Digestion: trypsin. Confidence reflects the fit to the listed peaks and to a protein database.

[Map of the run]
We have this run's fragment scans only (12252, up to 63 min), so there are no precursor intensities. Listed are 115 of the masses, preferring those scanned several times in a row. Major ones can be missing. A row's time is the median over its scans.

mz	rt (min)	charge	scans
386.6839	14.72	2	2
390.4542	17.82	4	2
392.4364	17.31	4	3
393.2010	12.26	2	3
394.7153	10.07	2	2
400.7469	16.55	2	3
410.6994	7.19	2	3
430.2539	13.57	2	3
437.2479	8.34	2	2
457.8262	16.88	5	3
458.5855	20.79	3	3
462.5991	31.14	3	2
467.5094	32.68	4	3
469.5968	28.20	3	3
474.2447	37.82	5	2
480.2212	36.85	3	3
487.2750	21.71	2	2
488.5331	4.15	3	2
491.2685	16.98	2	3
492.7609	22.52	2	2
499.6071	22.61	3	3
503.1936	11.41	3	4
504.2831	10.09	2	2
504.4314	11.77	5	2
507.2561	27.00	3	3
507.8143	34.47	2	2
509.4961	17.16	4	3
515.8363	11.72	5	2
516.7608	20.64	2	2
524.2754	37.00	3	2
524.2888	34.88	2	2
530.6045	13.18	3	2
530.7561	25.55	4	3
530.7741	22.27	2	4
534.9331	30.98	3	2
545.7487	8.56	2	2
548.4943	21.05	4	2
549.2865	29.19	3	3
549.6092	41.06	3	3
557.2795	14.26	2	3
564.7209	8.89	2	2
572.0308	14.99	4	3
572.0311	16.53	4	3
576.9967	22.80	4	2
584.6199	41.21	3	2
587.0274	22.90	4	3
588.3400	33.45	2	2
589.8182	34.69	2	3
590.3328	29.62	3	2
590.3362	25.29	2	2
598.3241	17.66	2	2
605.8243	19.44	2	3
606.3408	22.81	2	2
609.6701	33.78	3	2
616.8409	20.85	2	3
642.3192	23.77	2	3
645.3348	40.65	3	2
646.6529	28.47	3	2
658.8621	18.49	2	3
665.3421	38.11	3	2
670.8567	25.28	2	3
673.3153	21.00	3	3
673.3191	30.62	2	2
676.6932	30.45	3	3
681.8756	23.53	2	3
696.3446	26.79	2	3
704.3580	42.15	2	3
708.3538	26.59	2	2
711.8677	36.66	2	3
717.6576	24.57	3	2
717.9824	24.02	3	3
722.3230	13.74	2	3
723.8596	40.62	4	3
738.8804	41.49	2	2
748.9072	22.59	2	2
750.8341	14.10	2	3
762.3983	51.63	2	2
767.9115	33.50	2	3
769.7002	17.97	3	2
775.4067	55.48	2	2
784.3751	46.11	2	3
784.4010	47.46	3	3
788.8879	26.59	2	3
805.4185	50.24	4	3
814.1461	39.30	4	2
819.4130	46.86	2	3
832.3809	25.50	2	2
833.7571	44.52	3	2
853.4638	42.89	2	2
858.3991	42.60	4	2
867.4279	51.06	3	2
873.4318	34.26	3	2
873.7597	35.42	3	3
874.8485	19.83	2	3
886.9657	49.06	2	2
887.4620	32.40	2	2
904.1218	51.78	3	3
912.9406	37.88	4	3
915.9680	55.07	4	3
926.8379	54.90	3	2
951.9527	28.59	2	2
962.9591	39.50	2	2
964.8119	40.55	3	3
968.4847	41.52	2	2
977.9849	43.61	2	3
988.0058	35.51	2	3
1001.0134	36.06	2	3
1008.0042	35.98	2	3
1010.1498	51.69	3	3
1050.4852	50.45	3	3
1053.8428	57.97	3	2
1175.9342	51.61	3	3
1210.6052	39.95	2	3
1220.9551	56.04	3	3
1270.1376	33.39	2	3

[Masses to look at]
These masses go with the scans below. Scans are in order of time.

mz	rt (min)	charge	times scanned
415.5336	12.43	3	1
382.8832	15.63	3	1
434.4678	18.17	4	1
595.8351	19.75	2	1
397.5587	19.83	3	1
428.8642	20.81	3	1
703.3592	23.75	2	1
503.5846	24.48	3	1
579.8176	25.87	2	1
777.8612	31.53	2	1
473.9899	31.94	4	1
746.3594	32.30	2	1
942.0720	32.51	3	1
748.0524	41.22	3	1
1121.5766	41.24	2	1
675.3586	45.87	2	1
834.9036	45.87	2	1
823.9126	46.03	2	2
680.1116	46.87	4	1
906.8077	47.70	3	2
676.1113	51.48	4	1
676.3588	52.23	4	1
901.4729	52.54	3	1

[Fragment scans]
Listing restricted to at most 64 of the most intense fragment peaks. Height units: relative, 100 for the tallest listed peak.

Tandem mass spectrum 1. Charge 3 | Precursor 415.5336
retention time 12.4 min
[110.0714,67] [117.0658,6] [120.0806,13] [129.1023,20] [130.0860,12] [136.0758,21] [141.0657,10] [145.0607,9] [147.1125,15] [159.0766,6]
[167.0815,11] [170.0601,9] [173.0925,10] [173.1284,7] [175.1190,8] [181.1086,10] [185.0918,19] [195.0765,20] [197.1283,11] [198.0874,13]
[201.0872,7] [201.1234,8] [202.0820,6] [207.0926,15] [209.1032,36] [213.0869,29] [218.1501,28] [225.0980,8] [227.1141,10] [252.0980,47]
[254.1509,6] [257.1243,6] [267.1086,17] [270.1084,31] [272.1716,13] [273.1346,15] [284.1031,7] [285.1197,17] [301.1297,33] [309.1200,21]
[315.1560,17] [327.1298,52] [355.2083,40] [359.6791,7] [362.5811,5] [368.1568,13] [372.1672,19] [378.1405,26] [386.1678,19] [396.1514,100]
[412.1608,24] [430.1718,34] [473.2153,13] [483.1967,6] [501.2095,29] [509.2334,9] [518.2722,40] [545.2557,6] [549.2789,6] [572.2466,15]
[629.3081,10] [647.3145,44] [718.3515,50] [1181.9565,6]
Peak labels:
imm H: 110.0714
GS-CO internal: 117.0658
y1-H2O: 129.1023
y1-NH3: 130.0860
imm Y: 136.0758
GS internal: 145.0607
y1: 147.1125
AE-CO internal: 173.0925
HA-CO internal: 181.1086
a2: 185.0918
b2-H2O: 195.0765
AE internal: 201.0872
y2-NH3: 201.1234
GGS internal: 202.0820
HA internal: 209.1032
b2: 213.0869
y2: 218.1501
b3-H2O: 252.0980
b3: 270.1084
YH-CO internal: 273.1346
YH internal: 301.1297
b4-H2O: 309.1200
y5-H2O 2+: 315.1560
b4: 327.1298
y3: 355.2083
y6 2+: 359.6791
YHA internal: 372.1672
b5-H2O: 396.1514
EYH-H2O internal: 412.1608
EYH internal: 430.1718
AEYH internal: 501.2095
b6-H2O: 509.2334
y4: 518.2722
y5-H2O: 629.3081
y5: 647.3145
y6: 718.3515
Leading candidate: (+26)-EGGGSLAEYHAK
P(correct): 0.80
Other candidates: other (0.20)

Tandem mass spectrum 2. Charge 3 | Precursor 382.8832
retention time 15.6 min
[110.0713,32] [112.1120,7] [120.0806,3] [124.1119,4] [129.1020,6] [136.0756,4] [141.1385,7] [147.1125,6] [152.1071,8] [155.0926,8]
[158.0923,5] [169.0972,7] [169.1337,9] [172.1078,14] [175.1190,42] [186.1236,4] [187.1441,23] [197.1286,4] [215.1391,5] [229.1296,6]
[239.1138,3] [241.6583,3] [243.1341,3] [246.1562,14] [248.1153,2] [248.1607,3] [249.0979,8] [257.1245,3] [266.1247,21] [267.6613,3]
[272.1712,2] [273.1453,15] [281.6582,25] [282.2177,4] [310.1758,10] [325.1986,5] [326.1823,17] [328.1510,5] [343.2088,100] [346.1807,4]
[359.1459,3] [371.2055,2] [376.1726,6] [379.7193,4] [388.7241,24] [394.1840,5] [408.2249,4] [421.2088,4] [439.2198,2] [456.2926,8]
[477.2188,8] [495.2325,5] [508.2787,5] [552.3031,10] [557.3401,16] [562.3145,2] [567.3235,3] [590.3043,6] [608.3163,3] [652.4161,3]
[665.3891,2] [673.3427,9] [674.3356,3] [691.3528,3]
Peak labels:
imm H: 110.0713
y1-NH3: 158.0923
PA internal: 169.0972
T(-h2o)I-CO internal: 169.1337
y3 2+: 172.1078
y1: 175.1190
IT-CO internal: 187.1441
T(-h2o)I internal: 197.1286
IT internal: 215.1391
y2-NH3: 229.1296
b4 2+: 239.1138
y2: 246.1562
b2-H2O: 248.1153
b2-NH3: 249.0979
QQ internal: 257.1245
b2: 266.1247
y3-H2O: 325.1986
y3-NH3: 326.1823
y3: 343.2088
b6 2+: 346.1807
b3-H2O: 376.1726
b3: 394.1840
y4: 456.2926
b4: 477.2188
y5: 557.3401
b5: 590.3043
y6-H2O: 652.4161
b6-H2O: 673.3427
b6: 691.3528
Leading candidate: HQQT(-h2o)ITIPAR
P(correct): 0.55
Other candidates: HQQTIT(-h2o)IPAR (0.25); other (0.20)
These differ only in where the modification sits.

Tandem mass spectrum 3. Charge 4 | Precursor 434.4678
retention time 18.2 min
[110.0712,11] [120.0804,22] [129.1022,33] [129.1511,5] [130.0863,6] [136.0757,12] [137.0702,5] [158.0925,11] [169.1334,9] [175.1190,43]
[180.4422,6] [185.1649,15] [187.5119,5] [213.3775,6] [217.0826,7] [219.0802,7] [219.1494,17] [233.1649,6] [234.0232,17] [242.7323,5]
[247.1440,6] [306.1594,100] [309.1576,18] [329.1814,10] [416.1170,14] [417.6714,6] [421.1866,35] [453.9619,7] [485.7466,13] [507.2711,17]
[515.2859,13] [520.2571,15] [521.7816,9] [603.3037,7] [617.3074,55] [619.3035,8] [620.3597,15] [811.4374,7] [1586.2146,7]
Peak labels:
y1-NH3: 158.0925
y1: 175.1190
y2: 306.1594
y5 2+: 309.1576
y3: 421.1866
b9-NH3 2+: 485.7466
b5: 515.2859
y4: 520.2571
y5: 617.3074
Leading candidate: KGTLDKETNMPVDMR
P(correct): 0.90

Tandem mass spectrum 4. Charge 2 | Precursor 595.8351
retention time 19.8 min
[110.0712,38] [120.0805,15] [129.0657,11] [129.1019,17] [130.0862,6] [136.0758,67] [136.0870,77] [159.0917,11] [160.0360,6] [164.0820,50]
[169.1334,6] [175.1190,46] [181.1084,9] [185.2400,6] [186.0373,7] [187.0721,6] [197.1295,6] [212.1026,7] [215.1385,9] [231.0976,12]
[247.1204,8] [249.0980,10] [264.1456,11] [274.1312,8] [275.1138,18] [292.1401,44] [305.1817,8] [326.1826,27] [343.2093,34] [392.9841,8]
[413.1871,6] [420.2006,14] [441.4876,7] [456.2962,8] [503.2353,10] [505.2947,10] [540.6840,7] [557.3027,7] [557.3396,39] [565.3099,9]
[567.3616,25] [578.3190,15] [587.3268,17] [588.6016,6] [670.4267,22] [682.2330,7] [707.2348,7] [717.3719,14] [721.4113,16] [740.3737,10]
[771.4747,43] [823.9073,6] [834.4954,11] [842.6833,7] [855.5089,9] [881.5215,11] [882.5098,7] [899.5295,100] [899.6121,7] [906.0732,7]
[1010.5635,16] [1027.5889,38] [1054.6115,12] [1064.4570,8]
Peak labels:
imm H: 110.0712
a1: 136.0870
b1: 164.0820
y1: 175.1190
TI-H2O internal: 197.1295
TI internal: 215.1385
a2: 264.1456
b2-H2O: 274.1312
b2-NH3: 275.1138
b2: 292.1401
y3-NH3: 326.1826
y3: 343.2093
b3: 420.2006
y4: 456.2962
b4-H2O: 503.2353
y9-H2O 2+: 505.2947
y5: 557.3396
precursor-NH3 2+: 587.3268
y6: 670.4267
b6-H2O: 717.3719
y7: 771.4747
y8-H2O: 881.5215
y8-NH3: 882.5098
y8: 899.5295
y9-NH3: 1010.5635
y9: 1027.5889
Leading candidate: (+26)-HQQTITIPAR
P(correct): 0.90

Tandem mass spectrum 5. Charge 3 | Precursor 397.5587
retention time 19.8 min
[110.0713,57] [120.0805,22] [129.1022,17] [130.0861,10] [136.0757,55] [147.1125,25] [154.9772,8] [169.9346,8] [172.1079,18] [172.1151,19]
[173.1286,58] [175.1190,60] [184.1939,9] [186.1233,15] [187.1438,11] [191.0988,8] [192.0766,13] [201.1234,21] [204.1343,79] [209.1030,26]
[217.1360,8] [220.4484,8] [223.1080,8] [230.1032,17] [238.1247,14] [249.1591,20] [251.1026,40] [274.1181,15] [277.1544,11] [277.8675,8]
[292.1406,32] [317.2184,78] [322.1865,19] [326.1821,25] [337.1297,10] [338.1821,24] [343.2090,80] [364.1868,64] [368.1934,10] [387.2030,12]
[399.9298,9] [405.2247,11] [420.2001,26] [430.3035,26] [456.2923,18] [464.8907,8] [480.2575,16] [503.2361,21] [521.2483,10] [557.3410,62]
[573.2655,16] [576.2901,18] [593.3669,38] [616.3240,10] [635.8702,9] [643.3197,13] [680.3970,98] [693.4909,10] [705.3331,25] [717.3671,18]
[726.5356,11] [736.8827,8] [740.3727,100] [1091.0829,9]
The same neutral mass as scan 4, in a different charge state and at about the same time. Recurring here: that scan's b2, b3, y1, y3, y4 and y5.
Peak labels:
imm H: 110.0713
y3 2+: 172.1079
y1: 175.1190
b2: 292.1406
y3-NH3: 326.1821
y3: 343.2090
b6 2+: 368.1934
b3: 420.2001
y4: 456.2923
b4-H2O: 503.2361
b4: 521.2483
y5: 557.3410
b5-H2O: 616.3240
b6-H2O: 717.3671
Leading candidate: (+26)-HQQTITIPAR
P(correct): 0.70
Other candidates: other (0.30)

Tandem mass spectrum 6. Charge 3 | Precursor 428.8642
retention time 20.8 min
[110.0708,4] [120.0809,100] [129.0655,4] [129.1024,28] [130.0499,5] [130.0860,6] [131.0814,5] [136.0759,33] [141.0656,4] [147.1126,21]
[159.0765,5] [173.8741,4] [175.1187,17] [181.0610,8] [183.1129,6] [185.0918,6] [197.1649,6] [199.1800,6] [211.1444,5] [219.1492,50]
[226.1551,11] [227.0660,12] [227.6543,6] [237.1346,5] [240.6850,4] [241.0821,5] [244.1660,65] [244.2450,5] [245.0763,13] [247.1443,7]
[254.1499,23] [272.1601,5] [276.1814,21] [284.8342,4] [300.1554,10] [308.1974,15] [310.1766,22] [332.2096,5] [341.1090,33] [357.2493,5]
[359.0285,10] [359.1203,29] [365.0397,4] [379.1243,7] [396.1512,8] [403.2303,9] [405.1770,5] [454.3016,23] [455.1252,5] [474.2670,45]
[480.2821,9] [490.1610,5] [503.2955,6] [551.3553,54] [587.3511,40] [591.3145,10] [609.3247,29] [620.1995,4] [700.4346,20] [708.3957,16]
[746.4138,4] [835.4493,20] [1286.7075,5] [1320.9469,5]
Peak labels:
y1-H2O: 129.1024
y1-NH3: 130.0860
y1: 147.1126
y2-H2O: 226.1551
b2-H2O: 227.0660
y4 2+: 227.6543
y2: 244.1660
b2: 245.0763
y5 2+: 276.1814
PPL internal: 308.1974
b3-H2O: 341.1090
y3: 357.2493
b3: 359.1203
y4: 454.3016
b4: 490.1610
y5: 551.3553
Leading candidate: EDNMEDPPLPK
P(correct): 0.99

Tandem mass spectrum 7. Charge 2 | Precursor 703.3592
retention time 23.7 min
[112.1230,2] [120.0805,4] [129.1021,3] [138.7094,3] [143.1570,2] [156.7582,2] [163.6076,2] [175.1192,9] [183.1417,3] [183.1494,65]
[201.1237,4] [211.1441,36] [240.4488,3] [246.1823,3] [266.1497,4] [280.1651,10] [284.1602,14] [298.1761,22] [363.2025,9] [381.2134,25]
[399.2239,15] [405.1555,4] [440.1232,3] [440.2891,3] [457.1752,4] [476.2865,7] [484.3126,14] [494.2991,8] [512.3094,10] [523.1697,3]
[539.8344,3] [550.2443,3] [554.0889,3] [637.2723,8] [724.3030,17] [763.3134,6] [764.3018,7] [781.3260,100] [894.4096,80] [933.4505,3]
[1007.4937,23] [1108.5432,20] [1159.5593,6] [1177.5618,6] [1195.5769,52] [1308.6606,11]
Peak labels:
y1: 175.1192
a2: 183.1494
LS internal: 201.1237
b2: 211.1441
b3-H2O: 280.1651
b3: 298.1761
b4-H2O: 381.2134
b4: 399.2239
y3-NH3: 405.1555
a5: 484.3126
b5-H2O: 494.2991
b5: 512.3094
y4: 550.2443
y5: 637.2723
y6: 724.3030
y7-H2O: 763.3134
y7-NH3: 764.3018
y7: 781.3260
y8: 894.4096
y9: 1007.4937
y10: 1108.5432
y11-H2O: 1177.5618
y11: 1195.5769
y12: 1308.6606
Leading candidate: PLSTLIGSSQSC(cam)R
P(correct): 0.99

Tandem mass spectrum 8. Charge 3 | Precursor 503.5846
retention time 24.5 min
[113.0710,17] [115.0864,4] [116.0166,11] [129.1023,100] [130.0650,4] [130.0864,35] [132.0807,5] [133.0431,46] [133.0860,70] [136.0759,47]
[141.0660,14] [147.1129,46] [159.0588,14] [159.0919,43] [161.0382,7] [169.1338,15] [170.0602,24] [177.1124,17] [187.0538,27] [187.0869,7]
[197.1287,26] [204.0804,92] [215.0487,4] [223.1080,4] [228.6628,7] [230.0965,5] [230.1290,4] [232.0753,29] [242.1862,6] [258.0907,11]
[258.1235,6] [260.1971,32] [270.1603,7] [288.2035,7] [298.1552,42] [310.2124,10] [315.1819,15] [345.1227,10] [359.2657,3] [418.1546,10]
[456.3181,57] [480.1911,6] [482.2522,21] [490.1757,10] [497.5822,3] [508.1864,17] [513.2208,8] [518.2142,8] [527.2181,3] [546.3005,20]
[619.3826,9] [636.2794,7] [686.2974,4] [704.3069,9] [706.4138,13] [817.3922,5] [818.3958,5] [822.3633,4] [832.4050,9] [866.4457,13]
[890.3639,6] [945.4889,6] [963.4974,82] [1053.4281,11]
Peak labels:
y1-H2O: 129.1023
y1-NH3: 130.0864
a1: 133.0431
imm Y: 136.0759
y1: 147.1129
imm W: 159.0919
PV-CO internal: 169.1338
PV internal: 197.1287
a2: 204.0804
y4 2+: 228.6628
PC(cam)-CO internal: 230.0965
AW-CO internal: 230.1290
b2: 232.0753
y2-H2O: 242.1862
PC(cam) internal: 258.0907
AW internal: 258.1235
y2: 260.1971
PVI internal: 310.2124
WK internal: 315.1819
PC(cam)S internal: 345.1227
y3: 359.2657
b3: 418.1546
y4: 456.3181
y8 2+: 482.2522
precursor-H2O 3+: 497.5822
PC(cam)SY internal: 508.1864
b8-H2O 2+: 518.2142
b8 2+: 527.2181
y9 2+: 546.3005
y5: 619.3826
PC(cam)SYPV internal: 704.3069
y6: 706.4138
y7: 866.4457
b7: 890.3639
y8-H2O: 945.4889
y8: 963.4974
b8: 1053.4281
Leading candidate: C(cam)AWKPC(cam)SYPVIK
P(correct): 0.99

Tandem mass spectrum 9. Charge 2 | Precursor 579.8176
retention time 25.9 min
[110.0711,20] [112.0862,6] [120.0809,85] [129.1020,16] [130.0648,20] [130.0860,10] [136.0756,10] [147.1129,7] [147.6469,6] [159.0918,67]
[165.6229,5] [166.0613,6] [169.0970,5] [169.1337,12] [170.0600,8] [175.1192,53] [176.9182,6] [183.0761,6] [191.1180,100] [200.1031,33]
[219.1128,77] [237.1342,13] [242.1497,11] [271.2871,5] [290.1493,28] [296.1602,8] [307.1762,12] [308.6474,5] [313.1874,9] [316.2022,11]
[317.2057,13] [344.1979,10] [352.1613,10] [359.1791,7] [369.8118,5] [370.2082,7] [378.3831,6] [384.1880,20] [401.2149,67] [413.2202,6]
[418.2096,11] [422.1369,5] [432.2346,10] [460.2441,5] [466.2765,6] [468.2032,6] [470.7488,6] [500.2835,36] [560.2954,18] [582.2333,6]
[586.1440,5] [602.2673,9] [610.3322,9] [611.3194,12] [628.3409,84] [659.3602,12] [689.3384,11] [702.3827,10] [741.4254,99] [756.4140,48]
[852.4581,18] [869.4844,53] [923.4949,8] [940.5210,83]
Peak labels:
imm R-NH3: 112.0862
imm F: 120.0809
y1: 175.1192
a2: 191.1180
AQ internal: 200.1031
b2: 219.1128
QL internal: 242.1497
b3: 290.1493
AQL internal: 313.1874
QLQ internal: 370.2082
y3-NH3: 384.1880
y3: 401.2149
b4: 418.2096
y4: 500.2835
y5-H2O: 610.3322
y5-NH3: 611.3194
y5: 628.3409
y6: 741.4254
y7-NH3: 852.4581
y7: 869.4844
y8-NH3: 923.4949
y8: 940.5210
Leading candidate: AFAQLQVPER
P(correct): 0.99

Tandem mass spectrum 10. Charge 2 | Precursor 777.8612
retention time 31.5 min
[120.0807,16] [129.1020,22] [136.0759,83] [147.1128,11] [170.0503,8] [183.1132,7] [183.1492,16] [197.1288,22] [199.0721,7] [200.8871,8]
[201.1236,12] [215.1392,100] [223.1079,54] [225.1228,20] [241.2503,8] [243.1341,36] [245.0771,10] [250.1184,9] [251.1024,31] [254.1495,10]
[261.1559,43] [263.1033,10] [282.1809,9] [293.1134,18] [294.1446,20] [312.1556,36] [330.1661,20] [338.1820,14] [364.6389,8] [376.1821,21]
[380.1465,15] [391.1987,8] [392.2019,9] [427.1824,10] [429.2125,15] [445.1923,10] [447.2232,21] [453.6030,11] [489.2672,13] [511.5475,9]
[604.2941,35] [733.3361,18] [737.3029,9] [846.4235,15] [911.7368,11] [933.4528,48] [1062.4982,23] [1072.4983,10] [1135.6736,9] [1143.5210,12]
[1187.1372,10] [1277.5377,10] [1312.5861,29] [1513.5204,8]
Peak labels:
y1-H2O: 129.1020
imm Y: 136.0759
y1: 147.1128
LS-H2O internal: 183.1132
LS internal: 201.1236
a2: 215.1392
SY-CO internal: 223.1079
b2-H2O: 225.1228
b2: 243.1341
ED internal: 245.0771
SY internal: 251.1024
y2: 261.1559
YE internal: 293.1134
b3-H2O: 312.1556
b3: 330.1661
y3: 376.1821
SYE internal: 380.1465
SLED internal: 445.1923
y4: 489.2672
y5: 604.2941
y6: 733.3361
y7: 846.4235
y8: 933.4528
y9: 1062.4982
b11-NH3: 1277.5377
y11: 1312.5861
Leading candidate: ELSYESLEDLN(deam)NK
P(correct): 0.95

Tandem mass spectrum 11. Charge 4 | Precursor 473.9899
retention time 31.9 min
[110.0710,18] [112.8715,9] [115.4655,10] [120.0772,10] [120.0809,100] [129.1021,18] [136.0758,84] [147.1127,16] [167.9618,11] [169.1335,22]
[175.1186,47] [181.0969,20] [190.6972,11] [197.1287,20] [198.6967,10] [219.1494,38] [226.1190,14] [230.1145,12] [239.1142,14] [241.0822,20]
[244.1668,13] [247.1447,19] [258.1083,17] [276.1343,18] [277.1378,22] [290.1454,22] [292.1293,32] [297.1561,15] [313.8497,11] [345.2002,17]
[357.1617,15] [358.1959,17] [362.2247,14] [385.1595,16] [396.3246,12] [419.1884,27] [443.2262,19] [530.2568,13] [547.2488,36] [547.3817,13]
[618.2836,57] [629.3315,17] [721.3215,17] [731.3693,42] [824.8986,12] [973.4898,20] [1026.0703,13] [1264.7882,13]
Peak labels:
imm Y: 136.0758
y1: 175.1186
b2-H2O: 226.1190
y2: 290.1454
b3-H2O: 297.1561
y3: 419.1884
b4: 443.2262
b5: 530.2568
y4: 547.2488
y5: 618.2836
b6: 629.3315
y6: 731.3693
y8: 973.4898
Leading candidate: DKAQSVYQELLAQEDR
P(correct): 0.99

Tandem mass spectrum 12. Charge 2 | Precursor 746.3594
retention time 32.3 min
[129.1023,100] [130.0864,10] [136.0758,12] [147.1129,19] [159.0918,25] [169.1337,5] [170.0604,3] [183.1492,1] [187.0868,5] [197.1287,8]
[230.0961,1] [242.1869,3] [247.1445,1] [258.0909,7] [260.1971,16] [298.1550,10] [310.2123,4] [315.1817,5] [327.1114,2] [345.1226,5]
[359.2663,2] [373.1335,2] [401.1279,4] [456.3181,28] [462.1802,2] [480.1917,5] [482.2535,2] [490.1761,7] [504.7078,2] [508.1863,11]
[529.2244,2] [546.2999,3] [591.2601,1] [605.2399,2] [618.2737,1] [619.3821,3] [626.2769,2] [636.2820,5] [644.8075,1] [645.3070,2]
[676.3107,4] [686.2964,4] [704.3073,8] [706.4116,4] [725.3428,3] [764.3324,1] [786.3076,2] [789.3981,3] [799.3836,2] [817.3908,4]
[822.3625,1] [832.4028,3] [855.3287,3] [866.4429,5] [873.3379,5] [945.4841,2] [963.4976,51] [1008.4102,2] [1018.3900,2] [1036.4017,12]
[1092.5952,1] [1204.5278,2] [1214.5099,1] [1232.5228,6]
Against scan 8, the neutral mass is about 17.03 Da lighter. Shared peaks include scan 8's y3, y4, y5, y6, y7, y8, y8 2+ and y9 2+. Shifted by that mass: that scan's b3 to 401.1279, b7 to 873.3379, b8 to 1036.4017.
Peak labels:
y1-H2O: 129.1023
y1-NH3: 130.0864
imm Y: 136.0758
y1: 147.1129
imm W: 159.0918
PV-CO internal: 169.1337
PV internal: 197.1287
PC(cam)-CO internal: 230.0961
y2-H2O: 242.1869
PC(cam) internal: 258.0909
y2: 260.1971
PVI internal: 310.2123
WK internal: 315.1817
PC(cam)S-H2O internal: 327.1114
PC(cam)S internal: 345.1226
y3: 359.2663
a3: 373.1335
b3: 401.1279
y4: 456.3181
y8 2+: 482.2535
PC(cam)SY internal: 508.1863
b4: 529.2244
y9 2+: 546.2999
PC(cam)SYP internal: 605.2399
y5: 619.3821
b5: 626.2769
PC(cam)SYPV internal: 704.3073
y6: 706.4116
b6: 786.3076
b7-H2O: 855.3287
y7: 866.4429
b7: 873.3379
y8-H2O: 945.4841
y8: 963.4976
a8: 1008.4102
b8-H2O: 1018.3900
b8: 1036.4017
a10: 1204.5278
b10-H2O: 1214.5099
b10: 1232.5228
Leading candidate: C(pyrocam)AWKPC(cam)SYPVIK
P(correct): 0.70
Other candidates: other (0.30)

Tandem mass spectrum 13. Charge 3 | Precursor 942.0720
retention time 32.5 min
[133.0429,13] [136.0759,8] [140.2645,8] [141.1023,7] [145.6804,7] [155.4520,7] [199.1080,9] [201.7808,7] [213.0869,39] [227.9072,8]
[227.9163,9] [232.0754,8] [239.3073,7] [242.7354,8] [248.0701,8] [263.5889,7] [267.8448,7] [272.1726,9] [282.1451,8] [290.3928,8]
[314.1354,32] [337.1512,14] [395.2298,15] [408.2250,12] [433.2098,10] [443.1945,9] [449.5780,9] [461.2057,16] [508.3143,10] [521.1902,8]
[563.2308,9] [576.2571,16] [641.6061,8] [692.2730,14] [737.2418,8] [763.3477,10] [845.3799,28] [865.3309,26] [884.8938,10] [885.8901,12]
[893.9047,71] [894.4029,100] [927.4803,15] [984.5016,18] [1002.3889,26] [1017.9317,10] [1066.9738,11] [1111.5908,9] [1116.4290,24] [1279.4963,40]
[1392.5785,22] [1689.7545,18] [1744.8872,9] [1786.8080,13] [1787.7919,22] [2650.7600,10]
Peak labels:
imm C(cam): 133.0429
imm Y: 136.0759
b2: 199.1080
PD internal: 213.0869
C(cam)A internal: 232.0754
SC(cam) internal: 248.0701
y2: 272.1726
PPS internal: 282.1451
b3: 314.1354
PPSL internal: 395.2298
a4: 433.2098
b4-H2O: 443.1945
b4: 461.2057
PPSLI internal: 508.3143
y5: 576.2571
b6: 692.2730
y14 2+: 845.3799
y7: 865.3309
y15-H2O 2+: 884.8938
y15 2+: 893.9047
y15 2+ isotope: 894.4029
y8: 1002.3889
y18 2+: 1066.9738
y9: 1116.4290
y10: 1279.4963
y11: 1392.5785
y14: 1689.7545
y15: 1786.8080
Leading candidate: TPDFC(cam)AVSC(cam)PPSLIYNHC(cam)ESGC(cam)PR
P(correct): 0.99

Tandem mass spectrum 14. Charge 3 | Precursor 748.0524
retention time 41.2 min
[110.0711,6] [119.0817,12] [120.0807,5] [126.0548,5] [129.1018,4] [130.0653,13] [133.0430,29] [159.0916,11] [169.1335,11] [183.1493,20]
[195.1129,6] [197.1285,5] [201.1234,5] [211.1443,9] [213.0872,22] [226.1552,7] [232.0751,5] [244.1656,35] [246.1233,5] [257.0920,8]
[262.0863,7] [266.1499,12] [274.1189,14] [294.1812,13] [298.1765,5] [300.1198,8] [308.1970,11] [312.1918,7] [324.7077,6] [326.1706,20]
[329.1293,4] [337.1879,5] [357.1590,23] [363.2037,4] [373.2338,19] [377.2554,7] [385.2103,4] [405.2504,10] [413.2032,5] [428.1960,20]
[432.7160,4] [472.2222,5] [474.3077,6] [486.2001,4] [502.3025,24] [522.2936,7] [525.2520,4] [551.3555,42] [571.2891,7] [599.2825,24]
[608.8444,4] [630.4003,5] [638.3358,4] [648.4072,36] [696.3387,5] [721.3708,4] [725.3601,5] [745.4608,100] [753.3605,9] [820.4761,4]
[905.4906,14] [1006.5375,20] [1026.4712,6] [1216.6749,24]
Peak labels:
y1-H2O: 129.1018
imm C(cam): 133.0430
imm W: 159.0916
PV-CO internal: 169.1335
LP-CO internal: 183.1493
PP internal: 195.1129
PV internal: 197.1285
LP internal: 211.1443
PD internal: 213.0872
y2-H2O: 226.1552
C(cam)A internal: 232.0751
y2: 244.1656
a2: 246.1233
TC(cam) internal: 262.0863
b2: 274.1189
PIT-H2O internal: 294.1812
SPD internal: 300.1198
PPI internal: 308.1970
PIT internal: 312.1918
y6 2+: 324.7077
PDL internal: 326.1706
C(cam)AP internal: 329.1293
PVC(cam) internal: 357.1590
y7 2+: 373.2338
PPPI internal: 405.2504
SPDL internal: 413.2032
PVC(cam)A internal: 428.1960
PITC(cam) internal: 472.2222
b4: 486.2001
PPPPI internal: 502.3025
PDLPV internal: 522.2936
PVC(cam)AP internal: 525.2520
y5: 551.3555
a5: 571.2891
b5: 599.2825
y11 2+: 608.8444
PVC(cam)API internal: 638.3358
y6: 648.4072
b6: 696.3387
y7: 745.4608
y8: 905.4906
y9: 1006.5375
b9: 1026.4712
y11: 1216.6749
Leading candidate: WSPDLPVC(cam)APITC(cam)PPPPIPK
P(correct): 0.99

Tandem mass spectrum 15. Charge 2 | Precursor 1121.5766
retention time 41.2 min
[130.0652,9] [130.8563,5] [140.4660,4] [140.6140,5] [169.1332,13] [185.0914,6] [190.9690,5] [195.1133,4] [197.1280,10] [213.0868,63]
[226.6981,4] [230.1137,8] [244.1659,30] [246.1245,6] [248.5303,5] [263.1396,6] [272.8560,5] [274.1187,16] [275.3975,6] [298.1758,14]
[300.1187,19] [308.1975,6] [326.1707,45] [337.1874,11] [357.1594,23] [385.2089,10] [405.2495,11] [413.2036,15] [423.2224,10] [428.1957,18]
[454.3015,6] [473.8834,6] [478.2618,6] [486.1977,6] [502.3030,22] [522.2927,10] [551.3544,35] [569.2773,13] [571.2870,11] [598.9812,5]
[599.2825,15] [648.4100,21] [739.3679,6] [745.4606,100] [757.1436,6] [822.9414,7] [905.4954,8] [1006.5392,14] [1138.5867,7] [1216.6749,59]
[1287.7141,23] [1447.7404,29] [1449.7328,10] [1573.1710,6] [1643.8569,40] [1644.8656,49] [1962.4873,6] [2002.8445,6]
The same neutral mass as scan 14, at another charge and at about the same time. Shared peaks include that scan's b5, y2, y5, y6, y7, y8, y9 and y11.
Peak labels:
PV-CO internal: 169.1332
SP internal: 185.0914
PP internal: 195.1133
PV internal: 197.1280
PD internal: 213.0868
y2: 244.1659
a2: 246.1245
b2: 274.1187
SPD internal: 300.1187
PPI internal: 308.1975
PDL internal: 326.1707
PVC(cam) internal: 357.1594
PPPI internal: 405.2495
SPDL internal: 413.2036
PDLP internal: 423.2224
PVC(cam)A internal: 428.1957
y4: 454.3015
b4: 486.1977
PPPPI internal: 502.3030
PDLPV internal: 522.2927
y5: 551.3544
PITC(cam)P internal: 569.2773
a5: 571.2870
b5: 599.2825
y6: 648.4100
y7: 745.4606
y8: 905.4954
y9: 1006.5392
y11: 1216.6749
y12: 1287.7141
y13: 1447.7404
y15: 1643.8569
y15 isotope: 1644.8656
Leading candidate: WSPDLPVC(cam)APITC(cam)PPPPIPK
P(correct): 0.99

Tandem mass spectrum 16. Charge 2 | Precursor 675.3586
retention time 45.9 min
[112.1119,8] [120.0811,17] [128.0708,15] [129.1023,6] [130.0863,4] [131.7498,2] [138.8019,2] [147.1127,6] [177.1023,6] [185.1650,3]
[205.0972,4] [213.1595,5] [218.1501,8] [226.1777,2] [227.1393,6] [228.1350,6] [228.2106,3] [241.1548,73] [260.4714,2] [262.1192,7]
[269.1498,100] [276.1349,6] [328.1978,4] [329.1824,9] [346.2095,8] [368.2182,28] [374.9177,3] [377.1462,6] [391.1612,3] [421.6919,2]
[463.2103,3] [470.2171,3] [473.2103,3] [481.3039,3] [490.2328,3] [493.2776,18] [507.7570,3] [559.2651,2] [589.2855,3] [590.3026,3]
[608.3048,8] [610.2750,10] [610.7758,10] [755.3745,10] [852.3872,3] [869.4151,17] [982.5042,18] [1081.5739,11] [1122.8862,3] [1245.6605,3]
Peak labels:
a1: 112.1119
imm F: 120.0811
y1-H2O: 129.1023
y1-NH3: 130.0863
y1: 147.1127
VL-CO internal: 185.1650
VL internal: 213.1595
y2: 218.1501
LN internal: 228.1350
a2: 241.1548
NF internal: 262.1192
b2: 269.1498
FQ internal: 276.1349
y3-H2O: 328.1978
y3-NH3: 329.1824
y3: 346.2095
b3: 368.2182
NFD internal: 377.1462
DFQ internal: 391.1612
b4: 481.3039
LNFD internal: 490.2328
y4: 493.2776
y5: 608.3048
y6: 755.3745
y7-NH3: 852.3872
y7: 869.4151
y8: 982.5042
y9: 1081.5739
Leading candidate: (+26)-LEVLNFDFQAK
P(correct): 0.85
Other candidates: other (0.15)

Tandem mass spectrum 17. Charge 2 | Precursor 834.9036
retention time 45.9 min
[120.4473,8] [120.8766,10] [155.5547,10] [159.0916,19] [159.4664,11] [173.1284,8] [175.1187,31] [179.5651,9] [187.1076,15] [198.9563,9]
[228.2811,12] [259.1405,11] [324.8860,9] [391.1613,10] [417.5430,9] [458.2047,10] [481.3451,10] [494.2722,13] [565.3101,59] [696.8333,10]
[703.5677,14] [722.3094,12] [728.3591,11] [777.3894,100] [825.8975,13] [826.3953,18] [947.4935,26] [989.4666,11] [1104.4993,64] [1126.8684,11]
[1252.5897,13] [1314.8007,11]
Peak labels:
imm W: 159.0916
y1: 175.1187
a2: 187.1076
y2-NH3: 259.1405
b4: 458.2047
y4: 494.2722
y5: 565.3101
b6: 722.3094
y14 2+: 777.3894
precursor-H2O 2+: 825.8975
precursor-NH3 2+: 826.3953
y9: 947.4935
b9: 989.4666
b10: 1104.4993
Leading candidate: DVWGIEGPIDAAFTR and a sodium ion in place of a proton (+21.982 Da), position not fixed by the fragments
P(correct): 0.90

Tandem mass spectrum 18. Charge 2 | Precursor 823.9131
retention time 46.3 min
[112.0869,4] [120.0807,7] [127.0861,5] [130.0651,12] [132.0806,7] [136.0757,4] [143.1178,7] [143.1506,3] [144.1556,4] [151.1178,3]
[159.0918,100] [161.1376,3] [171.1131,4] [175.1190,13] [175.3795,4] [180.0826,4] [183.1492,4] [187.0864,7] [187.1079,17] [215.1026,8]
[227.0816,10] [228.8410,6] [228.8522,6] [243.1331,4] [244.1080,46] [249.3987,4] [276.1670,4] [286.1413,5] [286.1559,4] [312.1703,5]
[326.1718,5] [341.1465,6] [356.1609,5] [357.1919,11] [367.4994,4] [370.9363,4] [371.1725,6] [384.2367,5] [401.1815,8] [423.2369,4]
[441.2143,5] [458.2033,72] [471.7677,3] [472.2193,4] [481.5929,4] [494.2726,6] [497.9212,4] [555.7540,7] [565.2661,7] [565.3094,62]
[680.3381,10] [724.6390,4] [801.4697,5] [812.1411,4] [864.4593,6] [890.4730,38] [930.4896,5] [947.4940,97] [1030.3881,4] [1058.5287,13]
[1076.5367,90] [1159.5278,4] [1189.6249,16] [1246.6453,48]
Relative to scan 17, the neutral mass is about 21.98 Da lighter. Recurring here: that scan's b4, y1, y4, y5 and y9.
Peak labels:
imm R-NH3: 112.0869
imm F: 120.0807
GI-CO internal: 143.1178
imm W: 159.0918
GI internal: 171.1131
y1: 175.1190
a2: 187.1079
b2: 215.1026
IE internal: 243.1331
WG internal: 244.1080
y2: 276.1670
VW internal: 286.1559
PID internal: 326.1718
WGI internal: 357.1919
b3: 401.1815
y3: 423.2369
b4: 458.2033
y4: 494.2726
y5: 565.3094
y6: 680.3381
y8: 890.4730
y9: 947.4940
y10-H2O: 1058.5287
y10: 1076.5367
y11: 1189.6249
y12: 1246.6453
Leading candidate: DVWGIEGPIDAAFTR
P(correct): 0.99

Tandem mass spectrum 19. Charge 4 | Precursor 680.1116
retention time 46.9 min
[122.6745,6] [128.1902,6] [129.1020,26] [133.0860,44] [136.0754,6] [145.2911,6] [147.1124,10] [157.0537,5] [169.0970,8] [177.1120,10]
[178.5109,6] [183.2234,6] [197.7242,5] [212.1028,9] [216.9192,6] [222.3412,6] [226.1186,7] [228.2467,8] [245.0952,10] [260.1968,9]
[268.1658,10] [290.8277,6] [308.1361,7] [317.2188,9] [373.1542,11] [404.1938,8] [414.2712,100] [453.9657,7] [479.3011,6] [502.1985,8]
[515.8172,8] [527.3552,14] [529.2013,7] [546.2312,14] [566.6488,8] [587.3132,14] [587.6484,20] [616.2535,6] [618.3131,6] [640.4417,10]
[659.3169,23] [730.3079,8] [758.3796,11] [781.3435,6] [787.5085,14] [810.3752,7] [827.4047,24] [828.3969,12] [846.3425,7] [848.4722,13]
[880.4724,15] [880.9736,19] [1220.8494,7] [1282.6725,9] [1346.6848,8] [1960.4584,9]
Peak labels:
y1-H2O: 129.1020
imm Y: 136.0754
y1: 147.1124
b2: 212.1028
PM(ox) internal: 245.0952
y2: 260.1968
IPG internal: 268.1658
b3-H2O: 308.1361
y3: 317.2188
PM(ox)Q internal: 373.1542
y4: 414.2712
PM(ox)QE internal: 502.1985
y9 2+: 515.8172
y5: 527.3552
b5-NH3: 529.2013
b5: 546.2312
y15 3+: 587.3132
y15 3+ isotope: 587.6484
y6: 640.4417
b6: 659.3169
PM(ox)QELD internal: 730.3079
b7: 758.3796
y7: 787.5085
b8-H2O: 827.4047
b8-NH3: 828.3969
y15-CH4SO 2+: 848.4722
y15 2+: 880.4724
y15 2+ isotope: 880.9736
Leading candidate: NPNGYLVSIPM(ox)QELDDKFIIPGLK
P(correct): 0.99

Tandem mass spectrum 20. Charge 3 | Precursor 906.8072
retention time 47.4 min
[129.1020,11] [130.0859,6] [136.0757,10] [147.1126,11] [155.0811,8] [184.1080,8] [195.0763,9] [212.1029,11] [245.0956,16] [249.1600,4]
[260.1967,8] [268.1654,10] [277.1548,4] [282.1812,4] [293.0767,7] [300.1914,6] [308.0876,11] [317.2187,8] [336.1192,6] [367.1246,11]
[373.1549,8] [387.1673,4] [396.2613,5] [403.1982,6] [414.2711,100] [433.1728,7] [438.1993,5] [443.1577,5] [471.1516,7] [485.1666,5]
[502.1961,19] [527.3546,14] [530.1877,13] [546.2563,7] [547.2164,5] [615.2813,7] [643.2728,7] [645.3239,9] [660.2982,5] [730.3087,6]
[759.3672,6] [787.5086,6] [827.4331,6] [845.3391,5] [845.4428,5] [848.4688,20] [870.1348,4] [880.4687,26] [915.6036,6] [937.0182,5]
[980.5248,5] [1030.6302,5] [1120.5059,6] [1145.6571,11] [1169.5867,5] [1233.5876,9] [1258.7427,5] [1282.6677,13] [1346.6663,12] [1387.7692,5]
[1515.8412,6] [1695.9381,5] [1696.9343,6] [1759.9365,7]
Relative to scan 19, the neutral mass is about 0.98 Da heavier. The peaks in common include that scan's b2, y1, y2, y3, y4, y5, y7 and y15 2+. Moved by the same mass: scan 19's b5 to 547.2164, b6 to 660.2982, b7 to 759.3672.
Peak labels:
y1-H2O: 129.1020
y1-NH3: 130.0859
imm Y: 136.0757
y1: 147.1126
PG internal: 155.0811
a2: 184.1080
b2-NH3: 195.0763
b2: 212.1029
PM(ox) internal: 245.0956
YL-CO internal: 249.1600
y2: 260.1967
IPG internal: 268.1654
YL internal: 277.1548
y3-NH3: 300.1914
y3: 317.2187
N(deam)GY internal: 336.1192
b4-NH3: 367.1246
PM(ox)Q internal: 373.1549
y4-H2O: 396.2613
y4: 414.2711
PN(deam)GY internal: 433.1728
PM(ox)QE internal: 502.1961
y5: 527.3546
b5-NH3: 530.1877
PN(deam)GYL internal: 546.2563
b5: 547.2164
PM(ox)QEL internal: 615.2813
b6-NH3: 643.2728
PN(deam)GYLV internal: 645.3239
b6: 660.2982
PM(ox)QELD internal: 730.3087
b7: 759.3672
y7: 787.5086
y15-CH4SO 2+: 848.4688
y15 2+: 880.4687
y8: 915.6036
y16 2+: 937.0182
y17 2+: 980.5248
y9: 1030.6302
y10: 1145.6571
y11: 1258.7427
y13: 1515.8412
y15-CH4SO: 1695.9381
y15-CH4SO isotope: 1696.9343
y15: 1759.9365
Leading candidate: NPN(deam)GYLVSIPM(ox)QELDDKFIIPGLK
P(correct): 0.90

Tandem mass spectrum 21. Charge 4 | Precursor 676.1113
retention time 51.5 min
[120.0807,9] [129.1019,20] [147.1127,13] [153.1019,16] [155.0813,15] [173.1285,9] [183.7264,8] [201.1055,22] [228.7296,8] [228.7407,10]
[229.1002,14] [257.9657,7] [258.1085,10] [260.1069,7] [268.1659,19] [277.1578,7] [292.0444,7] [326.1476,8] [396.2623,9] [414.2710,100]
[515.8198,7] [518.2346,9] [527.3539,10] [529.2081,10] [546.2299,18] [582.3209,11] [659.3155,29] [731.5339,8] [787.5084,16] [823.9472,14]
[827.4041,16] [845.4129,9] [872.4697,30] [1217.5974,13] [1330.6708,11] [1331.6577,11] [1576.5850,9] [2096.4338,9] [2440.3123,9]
Relative to scan 19, the neutral mass is about 16.00 Da lighter. The peaks in common include that scan's b5, b6, y1, y4, y5, y7 and y9 2+. Moved by the same mass, divided by the ion's charge: that scan's y15 2+ to 872.4697.
Peak labels:
imm F: 120.0807
y1-H2O: 129.1019
y1: 147.1127
PG internal: 155.0813
PM-CO internal: 201.1055
PM internal: 229.1002
QE internal: 258.1085
MQ internal: 260.1069
IPG internal: 268.1659
b3: 326.1476
y4-H2O: 396.2623
y4: 414.2710
y9 2+: 515.8198
a5: 518.2346
y5: 527.3539
b5-NH3: 529.2081
b5: 546.2299
b6: 659.3155
y7: 787.5084
y14 2+: 823.9472
b8-H2O: 827.4041
b8: 845.4129
y15 2+: 872.4697
Leading candidate: NPNGYLVSIPMQELDDKFIIPGLK
P(correct): 0.90

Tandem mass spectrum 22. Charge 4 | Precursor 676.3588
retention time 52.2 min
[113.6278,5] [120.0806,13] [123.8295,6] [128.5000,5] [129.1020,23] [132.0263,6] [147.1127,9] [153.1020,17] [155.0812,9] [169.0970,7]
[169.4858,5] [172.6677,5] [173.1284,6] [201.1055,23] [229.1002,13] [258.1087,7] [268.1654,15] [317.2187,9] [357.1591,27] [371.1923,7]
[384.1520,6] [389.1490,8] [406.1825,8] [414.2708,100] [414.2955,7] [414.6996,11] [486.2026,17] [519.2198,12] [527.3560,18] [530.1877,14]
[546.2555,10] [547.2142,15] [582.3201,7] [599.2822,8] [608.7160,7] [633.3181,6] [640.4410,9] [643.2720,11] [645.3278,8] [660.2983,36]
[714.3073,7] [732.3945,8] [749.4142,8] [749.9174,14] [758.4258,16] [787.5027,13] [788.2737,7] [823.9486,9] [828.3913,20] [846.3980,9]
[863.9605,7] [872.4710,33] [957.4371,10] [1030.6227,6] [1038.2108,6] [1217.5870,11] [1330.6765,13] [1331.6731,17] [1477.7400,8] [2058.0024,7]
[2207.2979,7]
Compared with scan 21, this peptide measures about 0.99 Da heavier. Recurring here: that scan's y1, y4, y5, y7, y14 2+ and y15 2+. Shifted by that mass: that scan's b5 to 547.2142, b6 to 660.2983, b8 to 846.3980.
Peak labels:
imm F: 120.0806
y1-H2O: 129.1020
y1: 147.1127
PG internal: 155.0812
PM-CO internal: 201.1055
PM internal: 229.1002
QE internal: 258.1087
IPG internal: 268.1654
y3: 317.2187
PMQ internal: 357.1591
QEL internal: 371.1923
b4: 384.1520
MQE internal: 389.1490
y4: 414.2708
PMQE internal: 486.2026
a5: 519.2198
y5: 527.3560
b5-NH3: 530.1877
PN(deam)GYL internal: 546.2555
b5: 547.2142
PMQEL internal: 599.2822
y6: 640.4410
b6-NH3: 643.2720
PN(deam)GYLV internal: 645.3278
b6: 660.2983
PMQELD internal: 714.3073
y13-H2O 2+: 749.4142
y13-NH3 2+: 749.9174
y13 2+: 758.4258
y7: 787.5027
y14 2+: 823.9486
b8-H2O: 828.3913
b8: 846.3980
y15-NH3 2+: 863.9605
y15 2+: 872.4710
y9: 1030.6227
Leading candidate: NPN(deam)GYLVSIPMQELDDKFIIPGLK
P(correct): 0.85
Other candidates: N(deam)PNGYLVSIPMQELDDKFIIPGLK (0.10)
These differ only in where the modification sits.

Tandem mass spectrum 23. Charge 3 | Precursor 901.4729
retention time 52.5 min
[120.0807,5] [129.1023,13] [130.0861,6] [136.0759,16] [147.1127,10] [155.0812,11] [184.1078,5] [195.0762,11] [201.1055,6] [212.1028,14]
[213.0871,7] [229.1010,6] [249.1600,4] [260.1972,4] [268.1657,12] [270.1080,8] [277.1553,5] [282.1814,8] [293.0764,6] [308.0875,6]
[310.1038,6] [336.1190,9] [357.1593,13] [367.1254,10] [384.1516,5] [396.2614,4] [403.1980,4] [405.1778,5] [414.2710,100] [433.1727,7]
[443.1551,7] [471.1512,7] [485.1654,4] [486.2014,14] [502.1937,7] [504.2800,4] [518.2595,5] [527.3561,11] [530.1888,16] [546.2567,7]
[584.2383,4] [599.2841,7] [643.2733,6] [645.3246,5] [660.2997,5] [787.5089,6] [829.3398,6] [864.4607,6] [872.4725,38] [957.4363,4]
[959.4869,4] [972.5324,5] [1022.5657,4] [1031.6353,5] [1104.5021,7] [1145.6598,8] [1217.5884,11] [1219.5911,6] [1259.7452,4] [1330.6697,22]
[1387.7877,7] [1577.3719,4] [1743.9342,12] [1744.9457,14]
The same neutral mass as scan 22, at another charge and at about the same time. Shared peaks include scan 22's b4, b6, y1, y4, y5, y7 and y15 2+.
Peak labels:
imm F: 120.0807
y1-H2O: 129.1023
y1-NH3: 130.0861
imm Y: 136.0759
y1: 147.1127
PG internal: 155.0812
a2: 184.1078
b2-NH3: 195.0762
PM-CO internal: 201.1055
b2: 212.1028
PN(deam) internal: 213.0871
PM internal: 229.1010
YL-CO internal: 249.1600
y2: 260.1972
IPG internal: 268.1657
PN(deam)G internal: 270.1080
YL internal: 277.1553
b3-NH3: 310.1038
N(deam)GY internal: 336.1190
PMQ internal: 357.1593
b4-NH3: 367.1254
b4: 384.1516
y4-H2O: 396.2614
y4: 414.2710
PN(deam)GY internal: 433.1727
PMQE internal: 486.2014
DKFI internal: 504.2800
y5: 527.3561
b5-NH3: 530.1888
PN(deam)GYL internal: 546.2567
PMQEL internal: 599.2841
b6-NH3: 643.2733
PN(deam)GYLV internal: 645.3246
b6: 660.2997
y7: 787.5089
y15 2+: 872.4725
b9: 959.4869
y17 2+: 972.5324
y10: 1145.6598
y12: 1387.7877
y15: 1743.9342
y15 isotope: 1744.9457
Leading candidate: NPN(deam)GYLVSIPMQELDDKFIIPGLK
P(correct): 0.95

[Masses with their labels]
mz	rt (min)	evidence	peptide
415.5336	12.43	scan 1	(+26)-EGGGSLAEYHAK (uncertain)
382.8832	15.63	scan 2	HQQT(-h2o)ITIPAR (uncertain)
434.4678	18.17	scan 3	KGTLDKETNMPVDMR
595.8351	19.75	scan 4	(+26)-HQQTITIPAR
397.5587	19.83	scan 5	(+26)-HQQTITIPAR (uncertain)
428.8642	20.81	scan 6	EDNMEDPPLPK
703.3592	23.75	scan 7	PLSTLIGSSQSC(cam)R
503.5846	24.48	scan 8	C(cam)AWKPC(cam)SYPVIK
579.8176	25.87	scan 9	AFAQLQVPER
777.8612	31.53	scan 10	ELSYESLEDLN(deam)NK
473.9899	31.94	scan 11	DKAQSVYQELLAQEDR
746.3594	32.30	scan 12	C(pyrocam)AWKPC(cam)SYPVIK (uncertain)
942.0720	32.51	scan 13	TPDFC(cam)AVSC(cam)PPSLIYNHC(cam)ESGC(cam)PR
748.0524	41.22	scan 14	WSPDLPVC(cam)APITC(cam)PPPPIPK
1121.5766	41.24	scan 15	WSPDLPVC(cam)APITC(cam)PPPPIPK
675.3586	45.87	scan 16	(+26)-LEVLNFDFQAK
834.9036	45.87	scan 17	DVWGIEGPIDAAFTR and a sodium ion in place of a proton (+21.982 Da), position not fixed by the fragments
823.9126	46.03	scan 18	DVWGIEGPIDAAFTR
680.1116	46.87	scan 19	NPNGYLVSIPM(ox)QELDDKFIIPGLK
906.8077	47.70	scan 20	NPN(deam)GYLVSIPM(ox)QELDDKFIIPGLK
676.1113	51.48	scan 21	NPNGYLVSIPMQELDDKFIIPGLK
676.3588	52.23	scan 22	NPN(deam)GYLVSIPMQELDDKFIIPGLK (site uncertain)
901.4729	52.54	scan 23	NPN(deam)GYLVSIPMQELDDKFIIPGLK